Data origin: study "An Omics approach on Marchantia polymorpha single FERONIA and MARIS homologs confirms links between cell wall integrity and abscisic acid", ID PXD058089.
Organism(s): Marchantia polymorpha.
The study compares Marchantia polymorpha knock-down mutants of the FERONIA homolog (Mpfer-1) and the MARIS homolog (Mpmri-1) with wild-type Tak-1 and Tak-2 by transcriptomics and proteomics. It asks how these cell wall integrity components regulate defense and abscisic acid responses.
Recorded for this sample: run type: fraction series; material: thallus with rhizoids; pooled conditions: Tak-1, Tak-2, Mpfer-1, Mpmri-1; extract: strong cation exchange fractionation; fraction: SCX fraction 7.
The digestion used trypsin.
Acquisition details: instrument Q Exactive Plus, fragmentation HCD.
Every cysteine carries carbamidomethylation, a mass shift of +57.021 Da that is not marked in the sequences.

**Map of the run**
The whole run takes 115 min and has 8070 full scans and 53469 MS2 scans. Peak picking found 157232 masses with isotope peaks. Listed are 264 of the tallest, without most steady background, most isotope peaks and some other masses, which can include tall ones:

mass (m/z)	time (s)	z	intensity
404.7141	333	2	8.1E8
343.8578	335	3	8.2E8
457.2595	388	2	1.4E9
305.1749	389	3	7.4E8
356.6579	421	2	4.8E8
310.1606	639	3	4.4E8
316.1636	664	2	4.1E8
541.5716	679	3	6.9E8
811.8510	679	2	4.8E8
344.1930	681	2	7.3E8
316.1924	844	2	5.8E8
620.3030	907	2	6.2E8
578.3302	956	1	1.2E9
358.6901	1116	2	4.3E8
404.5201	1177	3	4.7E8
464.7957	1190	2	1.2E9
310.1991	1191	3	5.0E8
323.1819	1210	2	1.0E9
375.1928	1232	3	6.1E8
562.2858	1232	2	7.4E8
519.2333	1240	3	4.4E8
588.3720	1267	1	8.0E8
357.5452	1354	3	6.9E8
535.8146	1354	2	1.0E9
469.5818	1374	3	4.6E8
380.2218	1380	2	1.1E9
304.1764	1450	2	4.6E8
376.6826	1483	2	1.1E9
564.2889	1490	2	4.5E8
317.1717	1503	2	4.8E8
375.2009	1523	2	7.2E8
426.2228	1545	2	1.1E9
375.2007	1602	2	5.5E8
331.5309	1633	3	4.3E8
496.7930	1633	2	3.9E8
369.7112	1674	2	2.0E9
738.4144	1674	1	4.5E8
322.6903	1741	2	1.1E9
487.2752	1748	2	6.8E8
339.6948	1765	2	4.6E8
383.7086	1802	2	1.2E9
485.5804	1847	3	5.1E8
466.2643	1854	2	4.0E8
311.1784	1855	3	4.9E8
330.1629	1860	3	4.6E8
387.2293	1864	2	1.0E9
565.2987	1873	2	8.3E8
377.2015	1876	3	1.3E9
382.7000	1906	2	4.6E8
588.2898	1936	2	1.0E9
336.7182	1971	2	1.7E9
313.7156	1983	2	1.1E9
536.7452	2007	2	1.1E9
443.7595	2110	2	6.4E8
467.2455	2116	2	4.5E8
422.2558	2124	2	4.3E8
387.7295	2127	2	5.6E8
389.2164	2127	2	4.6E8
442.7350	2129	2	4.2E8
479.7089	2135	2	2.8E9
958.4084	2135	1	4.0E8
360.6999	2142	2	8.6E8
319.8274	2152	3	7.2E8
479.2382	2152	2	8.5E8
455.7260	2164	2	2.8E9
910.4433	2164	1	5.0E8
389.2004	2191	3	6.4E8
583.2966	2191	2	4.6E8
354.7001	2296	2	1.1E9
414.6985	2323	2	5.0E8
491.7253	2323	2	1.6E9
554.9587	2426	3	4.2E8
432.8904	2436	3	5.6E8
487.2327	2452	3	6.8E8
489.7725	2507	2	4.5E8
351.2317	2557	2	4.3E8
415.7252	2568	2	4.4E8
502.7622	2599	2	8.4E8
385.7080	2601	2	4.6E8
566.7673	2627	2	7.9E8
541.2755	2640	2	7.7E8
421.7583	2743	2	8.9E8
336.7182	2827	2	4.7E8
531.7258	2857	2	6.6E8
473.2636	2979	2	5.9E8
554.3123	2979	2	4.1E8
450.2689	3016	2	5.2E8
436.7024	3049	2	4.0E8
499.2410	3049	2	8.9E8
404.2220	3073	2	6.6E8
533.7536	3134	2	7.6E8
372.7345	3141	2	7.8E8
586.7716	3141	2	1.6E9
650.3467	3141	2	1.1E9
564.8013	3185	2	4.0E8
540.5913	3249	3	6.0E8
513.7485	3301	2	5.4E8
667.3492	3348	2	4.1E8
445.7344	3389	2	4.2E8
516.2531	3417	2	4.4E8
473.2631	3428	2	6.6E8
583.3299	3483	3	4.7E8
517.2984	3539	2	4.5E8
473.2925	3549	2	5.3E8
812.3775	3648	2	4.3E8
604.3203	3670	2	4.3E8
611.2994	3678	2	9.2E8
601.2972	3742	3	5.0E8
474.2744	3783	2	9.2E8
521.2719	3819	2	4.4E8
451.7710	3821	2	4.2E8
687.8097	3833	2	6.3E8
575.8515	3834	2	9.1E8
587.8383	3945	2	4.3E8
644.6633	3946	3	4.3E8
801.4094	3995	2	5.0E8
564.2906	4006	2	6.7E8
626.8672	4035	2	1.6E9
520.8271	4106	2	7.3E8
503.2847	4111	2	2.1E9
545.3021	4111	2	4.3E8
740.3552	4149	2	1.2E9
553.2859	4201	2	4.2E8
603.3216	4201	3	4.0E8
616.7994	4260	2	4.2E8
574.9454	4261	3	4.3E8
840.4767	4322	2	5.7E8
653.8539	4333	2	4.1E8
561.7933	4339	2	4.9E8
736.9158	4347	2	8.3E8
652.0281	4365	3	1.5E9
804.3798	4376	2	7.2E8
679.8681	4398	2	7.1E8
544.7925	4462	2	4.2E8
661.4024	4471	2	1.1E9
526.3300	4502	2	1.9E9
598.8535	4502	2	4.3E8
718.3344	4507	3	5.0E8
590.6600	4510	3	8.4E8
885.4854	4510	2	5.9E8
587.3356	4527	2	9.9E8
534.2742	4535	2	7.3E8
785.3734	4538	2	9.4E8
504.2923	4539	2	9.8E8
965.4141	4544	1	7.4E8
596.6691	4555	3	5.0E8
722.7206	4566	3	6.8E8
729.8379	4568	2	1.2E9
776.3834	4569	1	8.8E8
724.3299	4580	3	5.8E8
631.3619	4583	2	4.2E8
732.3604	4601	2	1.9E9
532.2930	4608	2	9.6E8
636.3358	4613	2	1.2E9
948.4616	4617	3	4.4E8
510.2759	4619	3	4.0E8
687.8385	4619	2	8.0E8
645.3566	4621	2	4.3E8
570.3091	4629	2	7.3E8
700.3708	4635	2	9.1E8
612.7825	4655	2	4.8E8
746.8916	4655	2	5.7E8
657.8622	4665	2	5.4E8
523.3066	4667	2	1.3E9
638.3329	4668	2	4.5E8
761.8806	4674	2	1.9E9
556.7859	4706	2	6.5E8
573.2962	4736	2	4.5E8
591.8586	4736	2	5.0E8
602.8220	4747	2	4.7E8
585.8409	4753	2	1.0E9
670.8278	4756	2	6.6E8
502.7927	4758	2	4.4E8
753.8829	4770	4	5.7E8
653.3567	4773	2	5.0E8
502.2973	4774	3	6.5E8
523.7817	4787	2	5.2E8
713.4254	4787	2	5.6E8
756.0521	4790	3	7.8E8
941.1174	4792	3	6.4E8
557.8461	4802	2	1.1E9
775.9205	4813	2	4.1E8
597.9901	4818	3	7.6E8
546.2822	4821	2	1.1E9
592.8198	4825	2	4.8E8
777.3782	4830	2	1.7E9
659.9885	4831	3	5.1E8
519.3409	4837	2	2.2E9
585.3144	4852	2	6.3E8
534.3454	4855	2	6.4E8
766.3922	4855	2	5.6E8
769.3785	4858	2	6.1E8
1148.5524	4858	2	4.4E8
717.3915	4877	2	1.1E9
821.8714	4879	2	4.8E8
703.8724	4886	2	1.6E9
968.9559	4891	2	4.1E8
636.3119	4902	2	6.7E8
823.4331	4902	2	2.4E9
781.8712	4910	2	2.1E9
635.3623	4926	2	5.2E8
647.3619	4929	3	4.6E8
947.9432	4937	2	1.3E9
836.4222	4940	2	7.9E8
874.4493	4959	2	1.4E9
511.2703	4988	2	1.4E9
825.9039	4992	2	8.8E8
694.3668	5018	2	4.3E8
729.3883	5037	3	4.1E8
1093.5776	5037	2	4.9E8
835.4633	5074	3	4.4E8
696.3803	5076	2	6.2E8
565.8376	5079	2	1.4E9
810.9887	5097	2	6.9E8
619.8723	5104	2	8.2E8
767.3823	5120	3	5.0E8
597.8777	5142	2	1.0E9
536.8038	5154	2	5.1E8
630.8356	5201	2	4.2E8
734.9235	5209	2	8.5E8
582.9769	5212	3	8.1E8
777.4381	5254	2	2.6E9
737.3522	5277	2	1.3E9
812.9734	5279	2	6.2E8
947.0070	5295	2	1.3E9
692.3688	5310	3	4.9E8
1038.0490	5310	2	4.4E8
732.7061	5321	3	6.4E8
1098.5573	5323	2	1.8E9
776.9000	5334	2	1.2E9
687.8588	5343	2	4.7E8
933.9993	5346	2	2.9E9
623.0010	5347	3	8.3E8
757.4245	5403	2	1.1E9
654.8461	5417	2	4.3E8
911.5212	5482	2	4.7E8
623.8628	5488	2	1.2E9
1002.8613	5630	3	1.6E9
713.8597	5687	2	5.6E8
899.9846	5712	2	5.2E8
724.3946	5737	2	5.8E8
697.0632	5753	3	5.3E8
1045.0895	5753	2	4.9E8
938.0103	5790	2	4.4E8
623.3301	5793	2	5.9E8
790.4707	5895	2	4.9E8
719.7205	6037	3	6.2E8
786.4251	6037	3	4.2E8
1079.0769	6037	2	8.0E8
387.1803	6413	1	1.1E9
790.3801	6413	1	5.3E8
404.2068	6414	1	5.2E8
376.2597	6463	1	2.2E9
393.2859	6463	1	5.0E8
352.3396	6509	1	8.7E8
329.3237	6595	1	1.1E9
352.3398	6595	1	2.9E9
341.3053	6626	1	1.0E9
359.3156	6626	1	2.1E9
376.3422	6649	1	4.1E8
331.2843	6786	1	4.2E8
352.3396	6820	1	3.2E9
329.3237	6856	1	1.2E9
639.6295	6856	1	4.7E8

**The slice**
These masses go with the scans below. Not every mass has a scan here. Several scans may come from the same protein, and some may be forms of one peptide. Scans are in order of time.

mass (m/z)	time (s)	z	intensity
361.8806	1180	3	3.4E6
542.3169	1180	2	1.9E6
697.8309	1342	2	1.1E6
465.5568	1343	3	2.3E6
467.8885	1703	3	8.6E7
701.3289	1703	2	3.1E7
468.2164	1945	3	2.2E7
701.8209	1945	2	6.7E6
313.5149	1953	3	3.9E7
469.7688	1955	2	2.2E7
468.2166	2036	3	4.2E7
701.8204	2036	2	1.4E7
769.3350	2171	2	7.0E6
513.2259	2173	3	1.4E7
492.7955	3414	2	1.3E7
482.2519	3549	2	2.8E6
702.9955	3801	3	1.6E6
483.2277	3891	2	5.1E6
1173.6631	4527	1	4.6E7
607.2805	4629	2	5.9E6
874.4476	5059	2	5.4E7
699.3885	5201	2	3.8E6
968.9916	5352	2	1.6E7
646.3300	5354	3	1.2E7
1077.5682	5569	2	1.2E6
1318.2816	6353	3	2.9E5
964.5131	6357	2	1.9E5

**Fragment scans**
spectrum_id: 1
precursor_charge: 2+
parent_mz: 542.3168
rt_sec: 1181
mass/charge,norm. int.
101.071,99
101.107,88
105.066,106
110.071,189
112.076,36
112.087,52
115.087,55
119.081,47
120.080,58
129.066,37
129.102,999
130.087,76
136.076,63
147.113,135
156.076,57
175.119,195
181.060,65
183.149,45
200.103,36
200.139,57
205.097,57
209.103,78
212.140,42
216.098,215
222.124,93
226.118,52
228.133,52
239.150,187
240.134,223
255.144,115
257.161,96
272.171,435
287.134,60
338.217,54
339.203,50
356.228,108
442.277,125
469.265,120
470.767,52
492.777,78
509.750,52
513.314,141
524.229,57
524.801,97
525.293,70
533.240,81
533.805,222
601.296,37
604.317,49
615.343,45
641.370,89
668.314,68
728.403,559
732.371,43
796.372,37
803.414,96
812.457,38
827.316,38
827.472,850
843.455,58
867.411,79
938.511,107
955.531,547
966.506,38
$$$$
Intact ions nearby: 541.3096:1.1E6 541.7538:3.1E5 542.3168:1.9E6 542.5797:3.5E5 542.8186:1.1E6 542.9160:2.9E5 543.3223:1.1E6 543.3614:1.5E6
Proposed peptide: KQVSQAGLPR (99%)
Source protein: Photosystem I reaction center subunit V, chloroplastic (AXG93_698s1270, A0A176VEM1)
Fragment ions: 101.071 imm. Q; 101.107 a1; 112.087 imm. R-NH3; 129.066 AG internal; 175.119 y1; 200.103 QA internal; 200.139 QV-CO internal; 216.098 SQ internal; 228.133 QV internal; 239.150 b2-H2O; 240.134 b2-NH3; 255.144 y2-NH3; 257.161 b2; 272.171 y2; 287.134 SQA internal; 338.217 b3-H2O; 339.203 b3-NH3; 356.228 b3; 442.277 y4; 469.265 y9-H2O²⁺; 513.314 y5; 533.805 precursor-NH3²⁺; 641.370 y6; 728.403 y7; 812.457 b8; 827.472 y8; 938.511 y9-NH3; 955.531 y9

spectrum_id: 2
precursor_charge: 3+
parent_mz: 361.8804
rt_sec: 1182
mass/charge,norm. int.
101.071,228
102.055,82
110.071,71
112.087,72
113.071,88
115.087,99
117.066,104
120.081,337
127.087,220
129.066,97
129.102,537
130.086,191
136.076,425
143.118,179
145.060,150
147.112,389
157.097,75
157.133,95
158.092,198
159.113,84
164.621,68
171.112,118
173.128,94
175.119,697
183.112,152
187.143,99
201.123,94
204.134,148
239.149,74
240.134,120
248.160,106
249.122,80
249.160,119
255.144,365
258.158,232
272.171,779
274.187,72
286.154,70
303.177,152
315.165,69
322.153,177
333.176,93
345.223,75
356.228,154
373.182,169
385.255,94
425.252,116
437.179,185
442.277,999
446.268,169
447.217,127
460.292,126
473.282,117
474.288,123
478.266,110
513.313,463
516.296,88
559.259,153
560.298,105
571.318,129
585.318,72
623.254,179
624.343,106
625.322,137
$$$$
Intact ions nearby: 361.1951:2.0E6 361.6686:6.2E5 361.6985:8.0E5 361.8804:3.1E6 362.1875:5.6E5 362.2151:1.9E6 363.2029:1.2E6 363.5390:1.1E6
Same neutral mass as scan 1, in a different charge state and at about the same time. Shared peaks include scan 1's b3, y1, y2, y4 and y5.
Proposed peptide: KQVSQAGLPR (99%)
Source protein: Photosystem I reaction center subunit V, chloroplastic (AXG93_698s1270, A0A176VEM1)
Fragment ions: 101.071 imm. Q; 112.087 imm. R-NH3; 120.081 b2-H2O²⁺; 129.066 AG internal; 143.118 GL-CO internal; 158.092 y1-NH3; 171.112 GL internal; 175.119 y1; 239.149 b2-H2O; 240.134 b2-NH3; 255.144 y2-NH3; 272.171 y2; 315.165 QVS internal; 356.228 b3; 385.255 y3; 425.252 b4-H2O; 442.277 y4; 478.266 y9²⁺; 513.313 y5; 571.318 b5; 624.343 b6-H2O

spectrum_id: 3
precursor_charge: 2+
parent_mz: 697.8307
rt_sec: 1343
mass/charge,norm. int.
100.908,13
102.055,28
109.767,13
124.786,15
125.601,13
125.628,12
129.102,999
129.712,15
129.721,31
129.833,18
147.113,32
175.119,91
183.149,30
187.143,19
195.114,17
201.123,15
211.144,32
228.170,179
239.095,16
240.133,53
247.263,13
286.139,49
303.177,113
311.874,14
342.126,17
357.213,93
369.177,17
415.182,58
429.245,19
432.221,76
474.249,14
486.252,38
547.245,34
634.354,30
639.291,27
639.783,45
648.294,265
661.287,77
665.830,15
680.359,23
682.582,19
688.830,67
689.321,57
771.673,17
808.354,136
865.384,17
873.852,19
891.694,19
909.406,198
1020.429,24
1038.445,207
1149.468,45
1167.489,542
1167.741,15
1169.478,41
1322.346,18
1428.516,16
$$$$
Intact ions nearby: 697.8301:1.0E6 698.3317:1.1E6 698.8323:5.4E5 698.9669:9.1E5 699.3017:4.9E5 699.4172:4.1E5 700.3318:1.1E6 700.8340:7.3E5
Proposed peptide: VKEETFNDEQR (99%)
Source protein: Replication protein A subunit (AXG93_3415s1260, A0A176WHE0)
Fragment ions: 102.055 imm. E; 175.119 y1; 211.144 b2-NH3; 228.170 b2; 303.177 y2; 357.213 b3; 432.221 y3; 486.252 b4; 547.245 y4; 639.291 y10-H2O²⁺; 639.783 y10-NH3²⁺; 648.294 y10²⁺; 661.287 y5; 688.830 precursor-H2O²⁺; 689.321 precursor-NH3²⁺; 808.354 y6; 909.406 y7; 1020.429 y8-H2O; 1038.445 y8; 1149.468 y9-H2O; 1167.489 y9

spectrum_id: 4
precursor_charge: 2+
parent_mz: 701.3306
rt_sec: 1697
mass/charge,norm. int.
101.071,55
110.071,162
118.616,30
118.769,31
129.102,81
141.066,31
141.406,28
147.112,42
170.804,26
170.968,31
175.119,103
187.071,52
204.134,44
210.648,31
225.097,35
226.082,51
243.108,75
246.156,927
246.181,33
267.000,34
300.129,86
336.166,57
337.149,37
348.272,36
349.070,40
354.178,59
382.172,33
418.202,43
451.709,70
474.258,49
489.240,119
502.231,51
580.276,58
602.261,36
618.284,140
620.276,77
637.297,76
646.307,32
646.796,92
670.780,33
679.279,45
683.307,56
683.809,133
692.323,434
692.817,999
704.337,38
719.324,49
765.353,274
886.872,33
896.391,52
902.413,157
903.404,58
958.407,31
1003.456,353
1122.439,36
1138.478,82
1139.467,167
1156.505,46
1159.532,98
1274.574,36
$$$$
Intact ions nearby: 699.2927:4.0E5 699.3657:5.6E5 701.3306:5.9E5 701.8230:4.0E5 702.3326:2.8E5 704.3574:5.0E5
Proposed peptide: QNGVTHFEAGDAR (99%)
Source protein: Photosystem I reaction center subunit V, chloroplastic (AXG93_698s1270, A0A176VEM1)
Fragment ions: 101.071 a1; 110.071 imm. H; 175.119 y1; 187.071 DA internal; 225.097 b2-H2O; 226.082 b2-NH3; 243.108 b2; 246.156 y2; 300.129 b3; 382.172 b4-NH3; 418.202 y4; 451.709 y8²⁺; 489.240 y5; 502.231 y9²⁺; 580.276 y11²⁺; 618.284 y6; 620.276 b6-NH3; 637.297 b6; 692.323 precursor-H2O²⁺; 692.817 precursor-NH3²⁺; 765.353 y7; 896.391 b8-NH3; 902.413 y8; 1003.456 y9; 1138.478 b11-H2O; 1139.467 b11-NH3; 1156.505 b11; 1159.532 y11

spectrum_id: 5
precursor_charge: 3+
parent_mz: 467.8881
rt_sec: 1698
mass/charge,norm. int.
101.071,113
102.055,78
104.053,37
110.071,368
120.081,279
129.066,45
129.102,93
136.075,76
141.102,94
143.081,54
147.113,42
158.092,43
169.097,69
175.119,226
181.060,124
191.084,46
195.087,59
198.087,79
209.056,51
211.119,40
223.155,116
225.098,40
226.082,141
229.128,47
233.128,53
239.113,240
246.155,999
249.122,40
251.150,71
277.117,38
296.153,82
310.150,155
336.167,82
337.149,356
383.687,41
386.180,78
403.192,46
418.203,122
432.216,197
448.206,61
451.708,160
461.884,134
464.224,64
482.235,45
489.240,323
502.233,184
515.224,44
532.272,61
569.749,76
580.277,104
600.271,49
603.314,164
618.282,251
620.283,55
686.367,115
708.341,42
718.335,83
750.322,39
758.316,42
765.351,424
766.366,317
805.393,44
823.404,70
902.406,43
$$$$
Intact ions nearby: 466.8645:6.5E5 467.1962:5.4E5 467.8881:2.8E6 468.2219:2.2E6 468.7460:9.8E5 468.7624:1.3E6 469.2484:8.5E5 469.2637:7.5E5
Same neutral mass as scan 4, in a different charge state and at about the same time. Recurring here: scan 4's y4, y5, y6, y7, y8, y8²⁺, y9²⁺ and y11²⁺.
Proposed peptide: QNGVTHFEAGDAR (99%)
Source protein: Photosystem I reaction center subunit V, chloroplastic (AXG93_698s1270, A0A176VEM1)
Fragment ions: 101.071 a1; 102.055 imm. E; 110.071 imm. H; 120.081 imm. F; 129.066 AG internal; 158.092 y1-NH3; 175.119 y1; 211.119 TH-CO internal; 225.098 b2-H2O; 226.082 b2-NH3; 229.128 y2-NH3; 239.113 TH internal; 246.155 y2; 249.122 FE-CO internal; 277.117 FE internal; 310.150 b6-H2O²⁺; 383.687 b7-H2O²⁺; 386.180 THF internal; 418.203 y4; 448.206 b8-H2O²⁺; 451.708 y8²⁺; 461.884 precursor-H2O³⁺; 482.235 b5-H2O; 489.240 y5; 502.233 y9²⁺; 515.224 THFE internal; 569.749 b11-H2O²⁺; 580.277 y11²⁺; 600.271 y6-H2O; 618.282 y6; 620.283 b6-NH3; 765.351 y7; 766.366 b7-H2O; 902.406 y8

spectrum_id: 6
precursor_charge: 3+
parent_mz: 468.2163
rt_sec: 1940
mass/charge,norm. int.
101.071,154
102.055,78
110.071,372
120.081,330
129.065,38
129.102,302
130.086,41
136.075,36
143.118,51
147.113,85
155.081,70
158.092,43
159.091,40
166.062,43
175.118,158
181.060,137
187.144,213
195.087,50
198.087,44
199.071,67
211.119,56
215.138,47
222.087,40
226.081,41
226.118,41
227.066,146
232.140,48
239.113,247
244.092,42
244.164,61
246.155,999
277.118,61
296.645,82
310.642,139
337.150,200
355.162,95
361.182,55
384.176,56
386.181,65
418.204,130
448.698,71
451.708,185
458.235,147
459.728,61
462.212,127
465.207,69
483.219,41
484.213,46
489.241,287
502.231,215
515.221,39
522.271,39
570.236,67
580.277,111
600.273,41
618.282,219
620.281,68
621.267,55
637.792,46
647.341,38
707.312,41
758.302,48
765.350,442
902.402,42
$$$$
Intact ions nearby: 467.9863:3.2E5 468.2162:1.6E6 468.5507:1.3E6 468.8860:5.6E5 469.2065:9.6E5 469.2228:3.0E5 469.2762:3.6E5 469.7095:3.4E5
Relative to scan 4, the neutral mass is about 0.98 Da heavier. Shared peaks include that scan's y4, y5, y6, y7, y8, y8²⁺, y9²⁺ and y11²⁺. Moved by the same mass: that scan's b2 to 244.092.
Proposed peptide: QN(deam)GVTHFEAGDAR (99%)
Source protein: Photosystem I reaction center subunit V, chloroplastic (AXG93_698s1270, A0A176VEM1)
Fragment ions: 101.071 a1; 102.055 imm. E; 110.071 imm. H; 120.081 imm. F; 129.065 AG internal; 158.092 y1-NH3; 175.118 y1; 211.119 TH-CO internal; 226.081 b2-H2O; 227.066 b2-NH3; 239.113 TH internal; 244.092 b2; 246.155 y2; 277.118 FE internal; 310.642 b6-H2O²⁺; 361.182 y3; 384.176 b7-H2O²⁺; 386.181 THF internal; 418.204 y4; 448.698 b8-H2O²⁺; 451.708 y8²⁺; 462.212 precursor-H2O³⁺; 483.219 b5-H2O; 489.241 y5; 502.231 y9²⁺; 515.221 THFE internal; 570.236 b11-H2O²⁺; 580.277 y11²⁺; 600.273 y6-H2O; 618.282 y6; 620.281 b6-H2O; 621.267 b6-NH3; 637.792 y12²⁺; 765.350 y7; 902.402 y8

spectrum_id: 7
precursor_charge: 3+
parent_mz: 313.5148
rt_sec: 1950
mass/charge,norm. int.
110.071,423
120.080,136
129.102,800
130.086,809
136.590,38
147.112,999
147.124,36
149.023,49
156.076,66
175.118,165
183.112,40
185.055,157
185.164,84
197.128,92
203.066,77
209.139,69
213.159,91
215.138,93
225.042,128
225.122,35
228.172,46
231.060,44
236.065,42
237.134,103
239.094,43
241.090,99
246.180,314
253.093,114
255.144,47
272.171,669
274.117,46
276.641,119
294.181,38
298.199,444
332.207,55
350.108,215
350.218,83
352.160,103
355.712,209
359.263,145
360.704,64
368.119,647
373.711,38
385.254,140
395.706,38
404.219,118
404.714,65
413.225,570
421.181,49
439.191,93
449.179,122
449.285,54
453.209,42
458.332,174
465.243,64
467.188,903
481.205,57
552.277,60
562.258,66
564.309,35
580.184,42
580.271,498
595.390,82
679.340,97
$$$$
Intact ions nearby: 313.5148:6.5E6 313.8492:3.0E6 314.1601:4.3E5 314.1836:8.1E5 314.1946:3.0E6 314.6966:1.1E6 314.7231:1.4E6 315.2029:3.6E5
Proposed peptide: IDDHVIVK (99%)
Source protein: Alpha-amylase (AXG93_3911s1400, A0A176W325)
Fragment ions: 110.071 imm. H; 129.102 y1-H2O; 130.086 y1-NH3; 147.112 y1; 185.164 VI-CO internal; 203.066 DD-CO internal; 209.139 HV-CO internal; 213.159 VI internal; 228.172 y2-H2O; 231.060 DD internal; 237.134 HV internal; 246.180 y2; 253.093 DH internal; 298.199 y5²⁺; 350.218 HVI internal; 352.160 DHV internal; 355.712 y6²⁺; 359.263 y3; 368.119 DDH internal; 404.219 y7-H2O²⁺; 404.714 y7-NH3²⁺; 413.225 y7²⁺; 449.285 HVIV internal; 453.209 a4; 458.332 y4; 465.243 DHVI internal; 467.188 DDHV internal; 481.205 b4; 552.277 a5; 562.258 b5-H2O; 580.271 b5; 595.390 y5

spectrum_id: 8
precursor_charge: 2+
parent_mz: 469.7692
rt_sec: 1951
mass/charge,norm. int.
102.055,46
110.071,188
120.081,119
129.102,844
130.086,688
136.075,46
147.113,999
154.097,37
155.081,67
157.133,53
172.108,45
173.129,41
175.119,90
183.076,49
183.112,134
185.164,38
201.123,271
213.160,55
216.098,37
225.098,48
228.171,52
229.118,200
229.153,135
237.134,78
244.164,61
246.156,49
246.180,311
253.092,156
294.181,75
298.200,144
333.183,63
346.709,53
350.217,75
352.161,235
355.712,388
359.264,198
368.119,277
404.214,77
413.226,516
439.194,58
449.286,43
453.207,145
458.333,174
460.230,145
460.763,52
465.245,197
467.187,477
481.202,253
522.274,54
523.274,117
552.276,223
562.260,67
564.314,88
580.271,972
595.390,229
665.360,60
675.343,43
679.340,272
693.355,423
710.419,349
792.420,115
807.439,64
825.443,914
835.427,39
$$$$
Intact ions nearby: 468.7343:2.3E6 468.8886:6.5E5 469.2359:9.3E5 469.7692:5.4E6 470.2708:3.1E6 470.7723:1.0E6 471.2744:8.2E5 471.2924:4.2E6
Same neutral mass as scan 7, at another charge and at about the same time. Recurring here: scan 7's y1, y2, y3, y4, y5, y5²⁺, y6²⁺ and y7²⁺.
Proposed peptide: IDDHVIVK (99%)
Source protein: Alpha-amylase (AXG93_3911s1400, A0A176W325)
Fragment ions: 110.071 imm. H; 129.102 y1-H2O; 130.086 y1-NH3; 147.113 y1; 185.164 VI-CO internal; 201.123 a2; 213.160 VI internal; 225.098 DH-CO internal; 228.171 y2-H2O; 229.118 b2; 229.153 y2-NH3; 237.134 HV internal; 246.180 y2; 253.092 DH internal; 298.200 y5²⁺; 346.709 y6-H2O²⁺; 350.217 HVI internal; 352.161 DHV internal; 355.712 y6²⁺; 359.264 y3; 368.119 DDH internal; 413.226 y7²⁺; 449.286 HVIV internal; 453.207 a4; 458.333 y4; 460.763 precursor-H2O²⁺; 465.245 DHVI internal; 467.187 DDHV internal; 481.202 b4; 552.276 a5; 562.260 b5-H2O; 580.271 b5; 595.390 y5; 665.360 a6; 675.343 b6-H2O; 693.355 b6; 710.419 y6; 792.420 b7; 807.439 y7-H2O; 825.443 y7

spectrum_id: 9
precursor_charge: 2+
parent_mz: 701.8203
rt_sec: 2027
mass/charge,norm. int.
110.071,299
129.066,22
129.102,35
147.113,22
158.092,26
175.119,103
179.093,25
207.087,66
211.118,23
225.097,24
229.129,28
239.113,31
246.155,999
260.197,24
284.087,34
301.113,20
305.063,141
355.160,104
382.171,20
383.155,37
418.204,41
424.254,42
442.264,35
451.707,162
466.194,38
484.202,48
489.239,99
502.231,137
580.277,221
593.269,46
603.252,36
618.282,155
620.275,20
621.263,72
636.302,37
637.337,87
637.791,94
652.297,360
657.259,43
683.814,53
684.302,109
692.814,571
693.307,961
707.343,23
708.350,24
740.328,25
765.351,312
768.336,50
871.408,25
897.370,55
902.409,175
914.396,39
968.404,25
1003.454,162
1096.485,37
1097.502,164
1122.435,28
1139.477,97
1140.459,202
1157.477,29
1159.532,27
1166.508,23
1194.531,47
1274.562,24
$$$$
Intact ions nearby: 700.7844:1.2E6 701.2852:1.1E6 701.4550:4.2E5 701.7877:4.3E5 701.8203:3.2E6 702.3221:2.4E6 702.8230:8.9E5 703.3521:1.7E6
The same neutral mass as scan 6, at another charge. Shared peaks include that scan's y5, y6, y7, y8, y8²⁺, y9²⁺, y11²⁺ and y12²⁺.
Proposed peptide: QN(deam)GVTHFEAGDAR (99%)
Source protein: Photosystem I reaction center subunit V, chloroplastic (AXG93_698s1270, A0A176VEM1)
Fragment ions: 110.071 imm. H; 129.066 AG internal; 158.092 y1-NH3; 175.119 y1; 211.118 TH-CO internal; 229.129 y2-NH3; 239.113 TH internal; 246.155 y2; 284.087 b3-NH3; 301.113 b3; 382.171 b4-H2O; 383.155 b4-NH3; 418.204 y4; 451.707 y8²⁺; 484.202 b5-NH3; 489.239 y5; 502.231 y9²⁺; 580.277 y11²⁺; 618.282 y6; 620.275 b6-H2O; 621.263 b6-NH3; 637.791 y12²⁺; 692.814 precursor-H2O²⁺; 693.307 precursor-NH3²⁺; 765.351 y7; 897.370 b8-NH3; 902.409 y8; 914.396 b8; 968.404 b9-NH3; 1003.454 y9; 1139.477 b11-H2O; 1140.459 b11-NH3; 1157.477 b11; 1274.562 y12

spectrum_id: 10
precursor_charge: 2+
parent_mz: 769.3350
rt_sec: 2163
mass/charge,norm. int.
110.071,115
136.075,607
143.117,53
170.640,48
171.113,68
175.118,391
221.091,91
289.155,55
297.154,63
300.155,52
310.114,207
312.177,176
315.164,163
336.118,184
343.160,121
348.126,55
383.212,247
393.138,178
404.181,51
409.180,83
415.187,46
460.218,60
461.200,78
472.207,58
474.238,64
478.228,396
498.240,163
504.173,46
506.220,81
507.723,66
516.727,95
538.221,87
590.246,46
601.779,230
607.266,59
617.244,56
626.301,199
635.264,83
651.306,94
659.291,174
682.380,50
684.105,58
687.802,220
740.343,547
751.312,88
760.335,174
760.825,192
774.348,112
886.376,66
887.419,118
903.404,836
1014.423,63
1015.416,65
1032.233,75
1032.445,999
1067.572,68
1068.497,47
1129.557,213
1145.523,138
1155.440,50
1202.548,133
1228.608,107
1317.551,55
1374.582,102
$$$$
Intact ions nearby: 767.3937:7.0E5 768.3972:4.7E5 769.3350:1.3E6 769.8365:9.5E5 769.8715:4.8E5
Proposed peptide: YGDGLEYNQDAHR (99%)
Source protein: Alpha-amylase (AXG93_3911s1400, A0A176W325)
Fragment ions: 110.071 imm. H; 136.075 imm. Y; 143.117 GL-CO internal; 171.113 GL internal; 175.118 y1; 221.091 b2; 300.155 GLE internal; 312.177 y2; 336.118 b3; 343.160 GDGL internal; 383.212 y3; 393.138 b4; 478.228 a5; 498.240 y4; 506.220 b5; 507.723 y8-H2O²⁺; 516.727 y8²⁺; 601.779 y10²⁺; 607.266 a6; 626.301 y5; 635.264 b6; 659.291 y11²⁺; 687.802 y12²⁺; 740.343 y6; 760.335 precursor-H2O²⁺; 760.825 precursor-NH3²⁺; 886.376 y7-NH3; 903.404 y7; 1015.416 y8-NH3; 1032.445 y8; 1145.523 y9; 1202.548 y10

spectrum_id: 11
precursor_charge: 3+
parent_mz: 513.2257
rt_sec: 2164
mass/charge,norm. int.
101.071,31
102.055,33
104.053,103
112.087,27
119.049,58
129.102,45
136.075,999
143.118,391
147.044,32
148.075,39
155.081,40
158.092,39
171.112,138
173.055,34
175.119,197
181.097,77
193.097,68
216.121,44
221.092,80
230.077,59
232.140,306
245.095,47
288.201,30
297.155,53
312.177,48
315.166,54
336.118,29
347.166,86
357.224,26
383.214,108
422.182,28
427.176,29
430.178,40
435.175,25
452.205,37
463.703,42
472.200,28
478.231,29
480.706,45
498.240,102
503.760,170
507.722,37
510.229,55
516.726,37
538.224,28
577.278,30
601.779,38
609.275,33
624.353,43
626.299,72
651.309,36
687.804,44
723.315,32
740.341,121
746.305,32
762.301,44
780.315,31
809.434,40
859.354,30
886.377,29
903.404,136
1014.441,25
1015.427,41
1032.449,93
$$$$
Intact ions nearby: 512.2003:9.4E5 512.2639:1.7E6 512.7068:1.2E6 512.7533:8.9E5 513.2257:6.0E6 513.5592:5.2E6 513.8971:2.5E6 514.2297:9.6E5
Same neutral mass as scan 10, in a different charge state and at about the same time. Shared peaks include scan 10's y4, y5, y6, y7, y8, y8²⁺, y10²⁺ and y12²⁺.
Proposed peptide: YGDGLEYNQDAHR (99%)
Source protein: Alpha-amylase (AXG93_3911s1400, A0A176W325)
Fragment ions: 101.071 imm. Q; 102.055 imm. E; 112.087 imm. R-NH3; 136.075 imm. Y; 143.118 GL-CO internal; 158.092 y1-NH3; 171.112 GL internal; 173.055 GD internal; 175.119 y1; 193.097 a2; 221.092 b2; 230.077 GDG internal; 312.177 y2; 336.118 b3; 383.214 y3; 452.205 y7²⁺; 498.240 y4; 507.722 y8-H2O²⁺; 516.726 y8²⁺; 601.779 y10²⁺; 609.275 y5-NH3; 626.299 y5; 687.804 y12²⁺; 723.315 y6-NH3; 740.341 y6; 780.315 b7-H2O; 886.377 y7-NH3; 903.404 y7; 1014.441 y8-H2O; 1015.427 y8-NH3; 1032.449 y8

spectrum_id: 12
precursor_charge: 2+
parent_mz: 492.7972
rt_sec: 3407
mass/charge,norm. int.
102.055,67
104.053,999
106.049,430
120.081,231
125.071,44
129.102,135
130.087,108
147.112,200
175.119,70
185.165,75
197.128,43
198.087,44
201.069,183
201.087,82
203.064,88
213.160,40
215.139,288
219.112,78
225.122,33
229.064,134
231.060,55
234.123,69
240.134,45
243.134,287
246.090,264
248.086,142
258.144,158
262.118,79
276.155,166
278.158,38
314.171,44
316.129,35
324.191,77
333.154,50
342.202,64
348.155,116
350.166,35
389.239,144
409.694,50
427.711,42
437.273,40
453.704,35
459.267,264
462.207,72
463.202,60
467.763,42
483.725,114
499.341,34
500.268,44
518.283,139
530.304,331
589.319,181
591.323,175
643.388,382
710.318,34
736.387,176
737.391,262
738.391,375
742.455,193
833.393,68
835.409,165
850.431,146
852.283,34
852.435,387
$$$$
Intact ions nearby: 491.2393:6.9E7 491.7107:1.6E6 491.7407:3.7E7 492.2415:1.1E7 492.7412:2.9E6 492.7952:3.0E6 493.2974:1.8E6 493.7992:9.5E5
Proposed peptide: ELVLAGAGVR (99%)
Source protein: Chalcone-flavonone isomerase family protein (AXG93_815s1250, A0A176W1H7)
Fragment ions: 102.055 a1; 175.119 y1; 215.139 a2; 225.122 b2-H2O; 243.134 b2; 324.191 b3-H2O; 342.202 b3; 437.273 b4-H2O; 459.267 y5; 530.304 y6; 643.388 y7; 742.455 y8
Another precursor seems to contribute: MNFAEIEK (2+, m/z 491.24): 147.112 y1; 246.090 b2; 276.155 y2; 389.239 y3; 518.283 y4; 589.319 y5; 736.387 y6; 850.431 y7

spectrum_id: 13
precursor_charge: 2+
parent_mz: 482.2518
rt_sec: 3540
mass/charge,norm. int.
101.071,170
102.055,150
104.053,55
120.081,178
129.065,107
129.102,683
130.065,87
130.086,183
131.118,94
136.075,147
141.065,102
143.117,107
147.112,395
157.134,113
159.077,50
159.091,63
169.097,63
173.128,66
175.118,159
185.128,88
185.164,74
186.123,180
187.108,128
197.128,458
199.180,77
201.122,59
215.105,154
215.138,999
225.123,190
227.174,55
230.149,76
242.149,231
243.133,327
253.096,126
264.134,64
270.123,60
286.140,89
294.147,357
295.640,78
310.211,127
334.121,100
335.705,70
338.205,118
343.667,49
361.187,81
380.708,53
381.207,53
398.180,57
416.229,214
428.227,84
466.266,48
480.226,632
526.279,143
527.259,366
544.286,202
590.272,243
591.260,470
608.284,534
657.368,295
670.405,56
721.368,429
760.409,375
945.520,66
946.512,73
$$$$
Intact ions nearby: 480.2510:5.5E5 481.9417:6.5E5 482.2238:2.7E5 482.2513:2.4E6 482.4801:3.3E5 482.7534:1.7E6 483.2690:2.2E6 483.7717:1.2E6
Proposed peptide: ELIQWM(ox)K (99%)
Source protein: Alpha-amylase (AXG93_3911s1400, A0A176W325)
Fragment ions: 101.071 imm. Q; 102.055 a1; 104.053 imm. M; 129.102 y1-H2O; 130.086 y1-NH3; 147.112 y1; 159.091 imm. W; 199.180 LI-CO internal; 215.138 a2; 225.123 b2-H2O; 227.174 LI internal; 230.149 y2-CH4SO; 242.149 IQ internal; 243.133 b2; 294.147 y2; 334.121 WM(ox) internal; 338.205 b3-H2O; 361.187 y5²⁺; 416.229 y3-CH4SO; 428.227 IQW internal; 466.266 b4-H2O; 480.226 y3; 544.286 y4-CH4SO; 590.272 y4-H2O; 591.260 y4-NH3; 608.284 y4; 657.368 y5-CH4SO; 721.368 y5

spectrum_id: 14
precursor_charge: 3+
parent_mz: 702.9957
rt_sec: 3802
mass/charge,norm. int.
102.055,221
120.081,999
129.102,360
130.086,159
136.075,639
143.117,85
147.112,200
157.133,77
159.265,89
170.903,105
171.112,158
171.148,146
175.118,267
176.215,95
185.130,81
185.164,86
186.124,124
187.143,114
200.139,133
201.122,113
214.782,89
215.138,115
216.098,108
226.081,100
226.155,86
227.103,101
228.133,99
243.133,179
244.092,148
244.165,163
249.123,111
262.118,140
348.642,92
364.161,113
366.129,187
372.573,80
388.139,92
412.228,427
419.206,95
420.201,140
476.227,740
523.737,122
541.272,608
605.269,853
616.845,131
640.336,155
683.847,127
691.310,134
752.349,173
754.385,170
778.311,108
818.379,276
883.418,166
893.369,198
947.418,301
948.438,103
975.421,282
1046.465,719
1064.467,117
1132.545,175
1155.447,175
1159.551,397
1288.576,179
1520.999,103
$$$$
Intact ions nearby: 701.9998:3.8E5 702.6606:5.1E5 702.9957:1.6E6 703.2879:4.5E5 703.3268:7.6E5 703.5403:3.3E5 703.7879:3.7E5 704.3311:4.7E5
Proposed peptide: GGFNNVRDDAIENVEGPM(ox)R with an M+1 precursor (95%)
Source protein: Rhodanese domain-containing protein (AXG93_4689s1200, A0A176WL94)
Fragment ions: 102.055 imm. E; 120.081 imm. F; 175.118 y1; 262.118 b3; 412.228 y4-CH4SO; 419.206 y3; 476.227 y4; 523.737 b10²⁺; 541.272 y5-CH4SO; 605.269 y5; 640.336 y6-CH4SO; 754.385 y7-CH4SO; 818.379 y7; 883.418 y8-CH4SO; 947.418 y8; 975.421 b9; 1046.465 b10; 1159.551 b11; 1288.576 b12

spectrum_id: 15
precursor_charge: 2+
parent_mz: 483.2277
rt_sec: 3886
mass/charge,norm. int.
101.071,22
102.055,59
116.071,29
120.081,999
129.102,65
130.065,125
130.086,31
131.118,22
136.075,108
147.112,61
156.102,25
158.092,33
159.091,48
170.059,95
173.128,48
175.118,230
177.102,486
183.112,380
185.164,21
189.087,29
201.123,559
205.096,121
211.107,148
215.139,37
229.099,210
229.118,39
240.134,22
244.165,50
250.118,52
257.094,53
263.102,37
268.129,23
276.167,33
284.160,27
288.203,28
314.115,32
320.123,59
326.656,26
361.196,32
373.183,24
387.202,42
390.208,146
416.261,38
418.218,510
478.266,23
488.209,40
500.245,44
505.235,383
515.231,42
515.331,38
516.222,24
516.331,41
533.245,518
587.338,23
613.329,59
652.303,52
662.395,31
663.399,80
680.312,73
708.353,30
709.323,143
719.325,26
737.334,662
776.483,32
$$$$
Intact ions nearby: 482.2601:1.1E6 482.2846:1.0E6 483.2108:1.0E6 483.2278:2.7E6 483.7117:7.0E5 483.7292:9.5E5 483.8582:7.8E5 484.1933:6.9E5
Proposed peptide: EVGFDGWR (99%)
Source protein: Alpha-amylase (AXG93_3911s1400, A0A176W325)
Fragment ions: 102.055 a1; 120.081 imm. F; 158.092 y1-NH3; 159.091 imm. W; 175.118 y1; 177.102 GF-CO internal; 201.123 a2; 205.096 GF internal; 211.107 b2-H2O; 229.118 b2; 263.102 FD internal; 268.129 b3-H2O; 320.123 GFD internal; 361.196 y2; 418.218 y3; 515.231 y4-H2O; 516.222 y4-NH3; 533.245 y4; 680.312 y5; 719.325 y6-H2O; 737.334 y6

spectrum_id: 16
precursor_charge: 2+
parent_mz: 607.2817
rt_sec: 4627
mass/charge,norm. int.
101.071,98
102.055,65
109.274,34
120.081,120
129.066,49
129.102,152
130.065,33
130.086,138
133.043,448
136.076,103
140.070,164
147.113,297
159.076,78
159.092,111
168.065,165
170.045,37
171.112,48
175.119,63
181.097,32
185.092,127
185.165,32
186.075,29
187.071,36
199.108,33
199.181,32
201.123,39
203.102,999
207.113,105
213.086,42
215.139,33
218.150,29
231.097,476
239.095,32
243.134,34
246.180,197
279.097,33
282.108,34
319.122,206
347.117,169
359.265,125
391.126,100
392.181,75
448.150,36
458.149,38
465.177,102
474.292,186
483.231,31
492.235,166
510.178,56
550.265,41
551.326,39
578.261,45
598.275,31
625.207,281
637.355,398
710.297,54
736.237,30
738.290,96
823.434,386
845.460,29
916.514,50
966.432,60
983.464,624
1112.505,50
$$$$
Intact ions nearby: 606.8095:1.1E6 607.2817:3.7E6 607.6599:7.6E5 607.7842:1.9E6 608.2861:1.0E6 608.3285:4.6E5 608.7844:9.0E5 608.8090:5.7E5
Proposed peptide: TECWYDIVK (99%)
Source protein: Alpha-amylase (AXG93_3911s1400, A0A176W325)
Fragment ions: 102.055 imm. E; 129.102 y1-H2O; 130.086 y1-NH3; 133.043 imm. C(cam); 136.076 imm. Y; 147.113 y1; 159.092 imm. W; 203.102 a2; 213.086 b2-H2O; 231.097 b2; 246.180 y2; 279.097 YD internal; 319.122 CW-CO internal; 347.117 CW internal; 359.265 y3; 391.126 b3; 392.181 YDI internal; 465.177 WYD internal; 474.292 y4; 483.231 y7-H2O²⁺; 492.235 y7²⁺; 510.178 CWY internal; 578.261 WYDI internal; 598.275 precursor-H2O²⁺; 625.207 CWYD internal; 637.355 y5; 823.434 y6; 966.432 y7-NH3; 983.464 y7; 1112.505 y8

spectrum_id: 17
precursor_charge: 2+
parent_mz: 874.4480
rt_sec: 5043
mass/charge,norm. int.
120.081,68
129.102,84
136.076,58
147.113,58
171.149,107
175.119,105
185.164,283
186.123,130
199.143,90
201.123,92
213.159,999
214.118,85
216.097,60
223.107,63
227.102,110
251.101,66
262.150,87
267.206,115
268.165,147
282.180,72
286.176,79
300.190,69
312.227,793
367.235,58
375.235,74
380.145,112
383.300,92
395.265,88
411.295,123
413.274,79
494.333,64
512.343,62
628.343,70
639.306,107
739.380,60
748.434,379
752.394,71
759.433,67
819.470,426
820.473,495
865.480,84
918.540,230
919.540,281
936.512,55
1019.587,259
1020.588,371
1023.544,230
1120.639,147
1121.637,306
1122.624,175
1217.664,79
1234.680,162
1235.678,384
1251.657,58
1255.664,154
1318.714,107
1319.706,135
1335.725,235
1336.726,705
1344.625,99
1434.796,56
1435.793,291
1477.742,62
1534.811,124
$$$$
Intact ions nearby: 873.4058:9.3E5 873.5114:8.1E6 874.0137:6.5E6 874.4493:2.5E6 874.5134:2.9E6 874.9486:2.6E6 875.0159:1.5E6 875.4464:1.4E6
Proposed peptide: NVGPEEVSALLSQGGYK (90%)
Source protein: Rhodanese domain-containing protein (AXG93_4689s1200, A0A176WL94)
Fragment ions: 129.102 y1-H2O; 136.076 imm. Y; 147.113 y1; 186.123 a2; 214.118 b2; 639.306 y6; 739.380 y14²⁺; 752.394 y7; 865.480 y8; 936.512 y9; 1023.544 y10; 1122.624 y11; 1251.657 y12; 1477.742 y14
Another precursor seems to contribute: VLVVTNTTVAPLYLSR (2+, m/z 873.51): 175.119 y1; 213.159 b2; 262.150 y2; 312.227 b3; 375.235 y3; 411.295 b4; 512.343 b5; 748.434 y6; 819.470 y7; 918.540 y8; 1019.587 y9; 1120.639 y10; 1234.680 y11; 1335.725 y12; 1434.796 y13

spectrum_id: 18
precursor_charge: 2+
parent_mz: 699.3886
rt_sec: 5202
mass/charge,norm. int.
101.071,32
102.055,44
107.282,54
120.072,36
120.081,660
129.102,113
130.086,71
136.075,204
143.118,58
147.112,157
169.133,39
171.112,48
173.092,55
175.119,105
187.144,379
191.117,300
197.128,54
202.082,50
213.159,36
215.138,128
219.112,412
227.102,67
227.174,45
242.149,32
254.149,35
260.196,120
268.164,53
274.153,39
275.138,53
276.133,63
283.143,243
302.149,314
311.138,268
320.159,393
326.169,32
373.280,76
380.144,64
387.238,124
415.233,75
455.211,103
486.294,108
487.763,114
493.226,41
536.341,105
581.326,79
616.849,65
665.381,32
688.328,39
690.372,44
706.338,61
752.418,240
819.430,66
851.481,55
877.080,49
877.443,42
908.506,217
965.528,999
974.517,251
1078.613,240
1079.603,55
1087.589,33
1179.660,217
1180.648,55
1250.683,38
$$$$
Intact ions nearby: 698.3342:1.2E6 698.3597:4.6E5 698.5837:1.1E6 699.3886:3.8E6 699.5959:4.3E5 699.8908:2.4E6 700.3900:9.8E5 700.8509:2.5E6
Proposed peptide: FATLGGVSEYLLK (99%)
Source protein: Rhodanese domain-containing protein (AXG93_4689s1200, A0A176WL94)
Fragment ions: 102.055 imm. E; 120.081 imm. F; 129.102 y1-H2O; 130.086 y1-NH3; 136.075 imm. Y; 143.118 LG-CO internal; 147.112 y1; 171.112 LG internal; 173.092 AT internal; 187.144 TL-CO internal; 191.117 a2; 197.128 TL-H2O internal; 215.138 TL internal; 219.112 b2; 227.174 LL internal; 260.196 y2; 302.149 b3-H2O; 320.159 b3; 373.280 y3; 380.144 SEY internal; 415.233 b4-H2O; 493.226 SEYL internal; 536.341 y4; 581.326 y11-H2O²⁺; 616.849 y12-H2O²⁺; 665.381 y5; 752.418 y6; 851.481 y7; 908.506 y8; 965.528 y9; 1078.613 y10; 1179.660 y11

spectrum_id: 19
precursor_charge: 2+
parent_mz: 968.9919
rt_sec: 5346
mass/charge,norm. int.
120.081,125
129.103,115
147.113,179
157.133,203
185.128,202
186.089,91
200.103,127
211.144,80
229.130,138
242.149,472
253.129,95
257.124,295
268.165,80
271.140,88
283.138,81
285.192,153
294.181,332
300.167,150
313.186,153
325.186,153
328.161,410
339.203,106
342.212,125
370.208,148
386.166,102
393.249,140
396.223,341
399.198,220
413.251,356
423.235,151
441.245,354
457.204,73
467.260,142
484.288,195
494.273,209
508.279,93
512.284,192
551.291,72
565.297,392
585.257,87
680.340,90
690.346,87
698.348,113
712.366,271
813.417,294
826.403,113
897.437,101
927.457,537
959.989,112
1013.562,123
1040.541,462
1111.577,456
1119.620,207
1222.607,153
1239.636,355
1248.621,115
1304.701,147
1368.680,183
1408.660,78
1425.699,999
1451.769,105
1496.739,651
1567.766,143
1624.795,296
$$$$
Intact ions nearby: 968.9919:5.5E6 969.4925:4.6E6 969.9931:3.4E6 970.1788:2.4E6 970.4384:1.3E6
Proposed peptide: ALGAGAAGEQALNTFGDVFK (99%)
Source protein: Chalcone-flavonone isomerase family protein (AXG93_815s1250, A0A176W1H7)
Fragment ions: 120.081 imm. F; 129.103 y1-H2O; 147.113 y1; 157.133 a2; 185.128 b2; 186.089 GAG internal; 200.103 QA internal; 242.149 b3; 257.124 GAGA internal; 271.140 AGAA internal; 285.192 a4; 294.181 y2; 313.186 b4; 342.212 a5; 370.208 b5; 386.166 AGEQ internal; 393.249 y3; 413.251 a6; 423.235 b6-H2O; 441.245 b6; 484.288 a7; 494.273 b7-H2O; 508.279 y4; 512.284 b7; 551.291 b8-H2O; 565.297 y5; 680.340 b9-H2O; 698.348 b9; 712.366 y6; 813.417 y7; 826.403 b10; 897.437 b11; 927.457 y8; 959.989 precursor-H2O²⁺; 1040.541 y9; 1111.577 y10; 1222.607 y11-NH3; 1239.636 y11; 1368.680 y12; 1425.699 y13; 1496.739 y14; 1567.766 y15; 1624.795 y16

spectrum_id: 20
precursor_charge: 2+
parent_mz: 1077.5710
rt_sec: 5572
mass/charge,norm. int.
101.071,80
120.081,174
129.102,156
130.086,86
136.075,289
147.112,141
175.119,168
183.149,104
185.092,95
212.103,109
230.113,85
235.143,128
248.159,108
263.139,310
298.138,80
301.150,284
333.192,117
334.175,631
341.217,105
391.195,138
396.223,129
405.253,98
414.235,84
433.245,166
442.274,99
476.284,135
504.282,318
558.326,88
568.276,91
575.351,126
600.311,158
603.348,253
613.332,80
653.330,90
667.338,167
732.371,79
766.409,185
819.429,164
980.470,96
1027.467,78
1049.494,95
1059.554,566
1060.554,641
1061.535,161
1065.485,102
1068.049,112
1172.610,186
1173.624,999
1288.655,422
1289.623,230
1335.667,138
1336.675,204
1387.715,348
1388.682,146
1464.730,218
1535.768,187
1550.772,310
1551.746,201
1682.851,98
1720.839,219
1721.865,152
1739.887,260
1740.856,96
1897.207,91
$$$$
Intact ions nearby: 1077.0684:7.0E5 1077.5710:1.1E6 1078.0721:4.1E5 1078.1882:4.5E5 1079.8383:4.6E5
Proposed peptide: VYAVGLYVDPSAVSSLQAWK with an M+1 precursor (99%)
Source protein: Chalcone-flavonone isomerase family protein (AXG93_815s1250, A0A176W1H7)
Fragment ions: 101.071 imm. Q; 129.102 y1-H2O; 130.086 y1-NH3; 136.075 imm. Y; 147.112 y1; 185.092 PS internal; 235.143 a2; 263.139 b2; 333.192 y2; 334.175 b3; 341.217 AVGL internal; 391.195 YAVG internal; 433.245 b4; 575.351 a6; 603.348 b6; 766.409 b7; 819.429 y7; 1059.554 b10-H2O; 1060.554 b10-H2O isotope; 1068.049 precursor-H2O²⁺; 1173.624 y11; 1288.655 y12; 1387.715 y13; 1550.772 y14

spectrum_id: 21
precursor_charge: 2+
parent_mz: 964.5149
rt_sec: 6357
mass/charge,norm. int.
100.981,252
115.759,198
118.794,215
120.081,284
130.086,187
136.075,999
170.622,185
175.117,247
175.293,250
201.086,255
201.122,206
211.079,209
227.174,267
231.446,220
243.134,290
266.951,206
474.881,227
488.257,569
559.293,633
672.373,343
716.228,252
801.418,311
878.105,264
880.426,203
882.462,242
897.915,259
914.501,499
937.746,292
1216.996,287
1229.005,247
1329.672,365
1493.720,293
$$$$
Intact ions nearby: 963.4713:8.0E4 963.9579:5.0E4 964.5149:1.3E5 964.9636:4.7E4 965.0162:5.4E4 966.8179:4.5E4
Proposed peptide: none found

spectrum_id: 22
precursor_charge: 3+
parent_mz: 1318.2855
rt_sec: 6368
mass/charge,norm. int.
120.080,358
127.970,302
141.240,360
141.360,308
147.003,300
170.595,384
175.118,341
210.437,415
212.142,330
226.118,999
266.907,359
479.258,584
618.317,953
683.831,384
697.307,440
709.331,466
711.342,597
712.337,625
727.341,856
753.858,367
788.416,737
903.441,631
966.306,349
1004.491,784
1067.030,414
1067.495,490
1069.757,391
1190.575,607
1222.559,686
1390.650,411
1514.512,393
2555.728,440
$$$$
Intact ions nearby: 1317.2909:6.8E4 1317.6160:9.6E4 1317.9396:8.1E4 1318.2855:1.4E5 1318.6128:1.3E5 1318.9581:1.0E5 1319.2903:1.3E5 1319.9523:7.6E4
Proposed peptide: no confident match

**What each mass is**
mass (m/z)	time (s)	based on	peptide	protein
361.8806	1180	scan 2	KQVSQAGLPR	Photosystem I reaction center subunit V, chloroplastic (A0A176VEM1)
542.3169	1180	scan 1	KQVSQAGLPR	Photosystem I reaction center subunit V, chloroplastic (A0A176VEM1)
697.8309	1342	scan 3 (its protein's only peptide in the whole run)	VKEETFNDEQR	Replication protein A subunit (A0A176WHE0) (rests on one peptide)
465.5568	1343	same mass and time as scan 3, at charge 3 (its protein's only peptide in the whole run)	VKEETFNDEQR	Replication protein A subunit (A0A176WHE0) (rests on one peptide)
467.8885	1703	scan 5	QNGVTHFEAGDAR	Photosystem I reaction center subunit V, chloroplastic (A0A176VEM1)
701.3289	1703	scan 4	QNGVTHFEAGDAR	Photosystem I reaction center subunit V, chloroplastic (A0A176VEM1)
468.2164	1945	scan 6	QN(deam)GVTHFEAGDAR	Photosystem I reaction center subunit V, chloroplastic (A0A176VEM1)
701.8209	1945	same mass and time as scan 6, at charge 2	QN(deam)GVTHFEAGDAR	Photosystem I reaction center subunit V, chloroplastic (A0A176VEM1)
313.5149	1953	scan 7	IDDHVIVK	Alpha-amylase (A0A176W325)
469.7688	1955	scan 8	IDDHVIVK	Alpha-amylase (A0A176W325)
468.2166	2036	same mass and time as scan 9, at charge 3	QN(deam)GVTHFEAGDAR	Photosystem I reaction center subunit V, chloroplastic (A0A176VEM1)
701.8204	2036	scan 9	QN(deam)GVTHFEAGDAR	Photosystem I reaction center subunit V, chloroplastic (A0A176VEM1)
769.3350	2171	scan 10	YGDGLEYNQDAHR	Alpha-amylase (A0A176W325)
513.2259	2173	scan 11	YGDGLEYNQDAHR	Alpha-amylase (A0A176W325)
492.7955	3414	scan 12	ELVLAGAGVR	Chalcone-flavonone isomerase family protein (A0A176W1H7)
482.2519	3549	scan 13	ELIQWM(ox)K	Alpha-amylase (A0A176W325)
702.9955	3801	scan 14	GGFNNVRDDAIENVEGPM(ox)R with an M+1 precursor	Rhodanese domain-containing protein (A0A176WL94)
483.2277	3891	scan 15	EVGFDGWR	Alpha-amylase (A0A176W325)
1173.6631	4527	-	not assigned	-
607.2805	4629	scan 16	TECWYDIVK	Alpha-amylase (A0A176W325)
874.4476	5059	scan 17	NVGPEEVSALLSQGGYK	Rhodanese domain-containing protein (A0A176WL94)
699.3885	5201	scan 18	FATLGGVSEYLLK	Rhodanese domain-containing protein (A0A176WL94)
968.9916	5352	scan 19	ALGAGAAGEQALNTFGDVFK	Chalcone-flavonone isomerase family protein (A0A176W1H7)
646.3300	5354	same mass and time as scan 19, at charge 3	ALGAGAAGEQALNTFGDVFK	Chalcone-flavonone isomerase family protein (A0A176W1H7)
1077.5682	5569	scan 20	VYAVGLYVDPSAVSSLQAWK with an M+1 precursor	Chalcone-flavonone isomerase family protein (A0A176W1H7)
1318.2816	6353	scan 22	not assigned	-
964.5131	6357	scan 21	not assigned	-

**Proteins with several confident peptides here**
- Scans 1, 2, 4, 5, 6 and 9: 2 peptides of Photosystem I reaction center subunit V, chloroplastic (AXG93_698s1270, A0A176VEM1). These scans cover residues 146-168 of its 215 residues.
- Scans 7, 8, 10, 11, 13, 15 and 16: 5 peptides of Alpha-amylase (AXG93_3911s1400, A0A176W325). These scans cover residues 121-129, 264-270, 275-282, 316-328 and 467-474 of its 519 residues.
- Scans 12, 19 and 20: 3 peptides of Chalcone-flavonone isomerase family protein (AXG93_815s1250, A0A176W1H7). These scans cover residues 116-125, 137-156 and 209-228 of its 301 residues.
- Scans 14, 17 and 18: 3 peptides of Rhodanese domain-containing protein (AXG93_4689s1200, A0A176WL94). These scans cover residues 84-100, 204-222 and 225-237 of its 261 residues.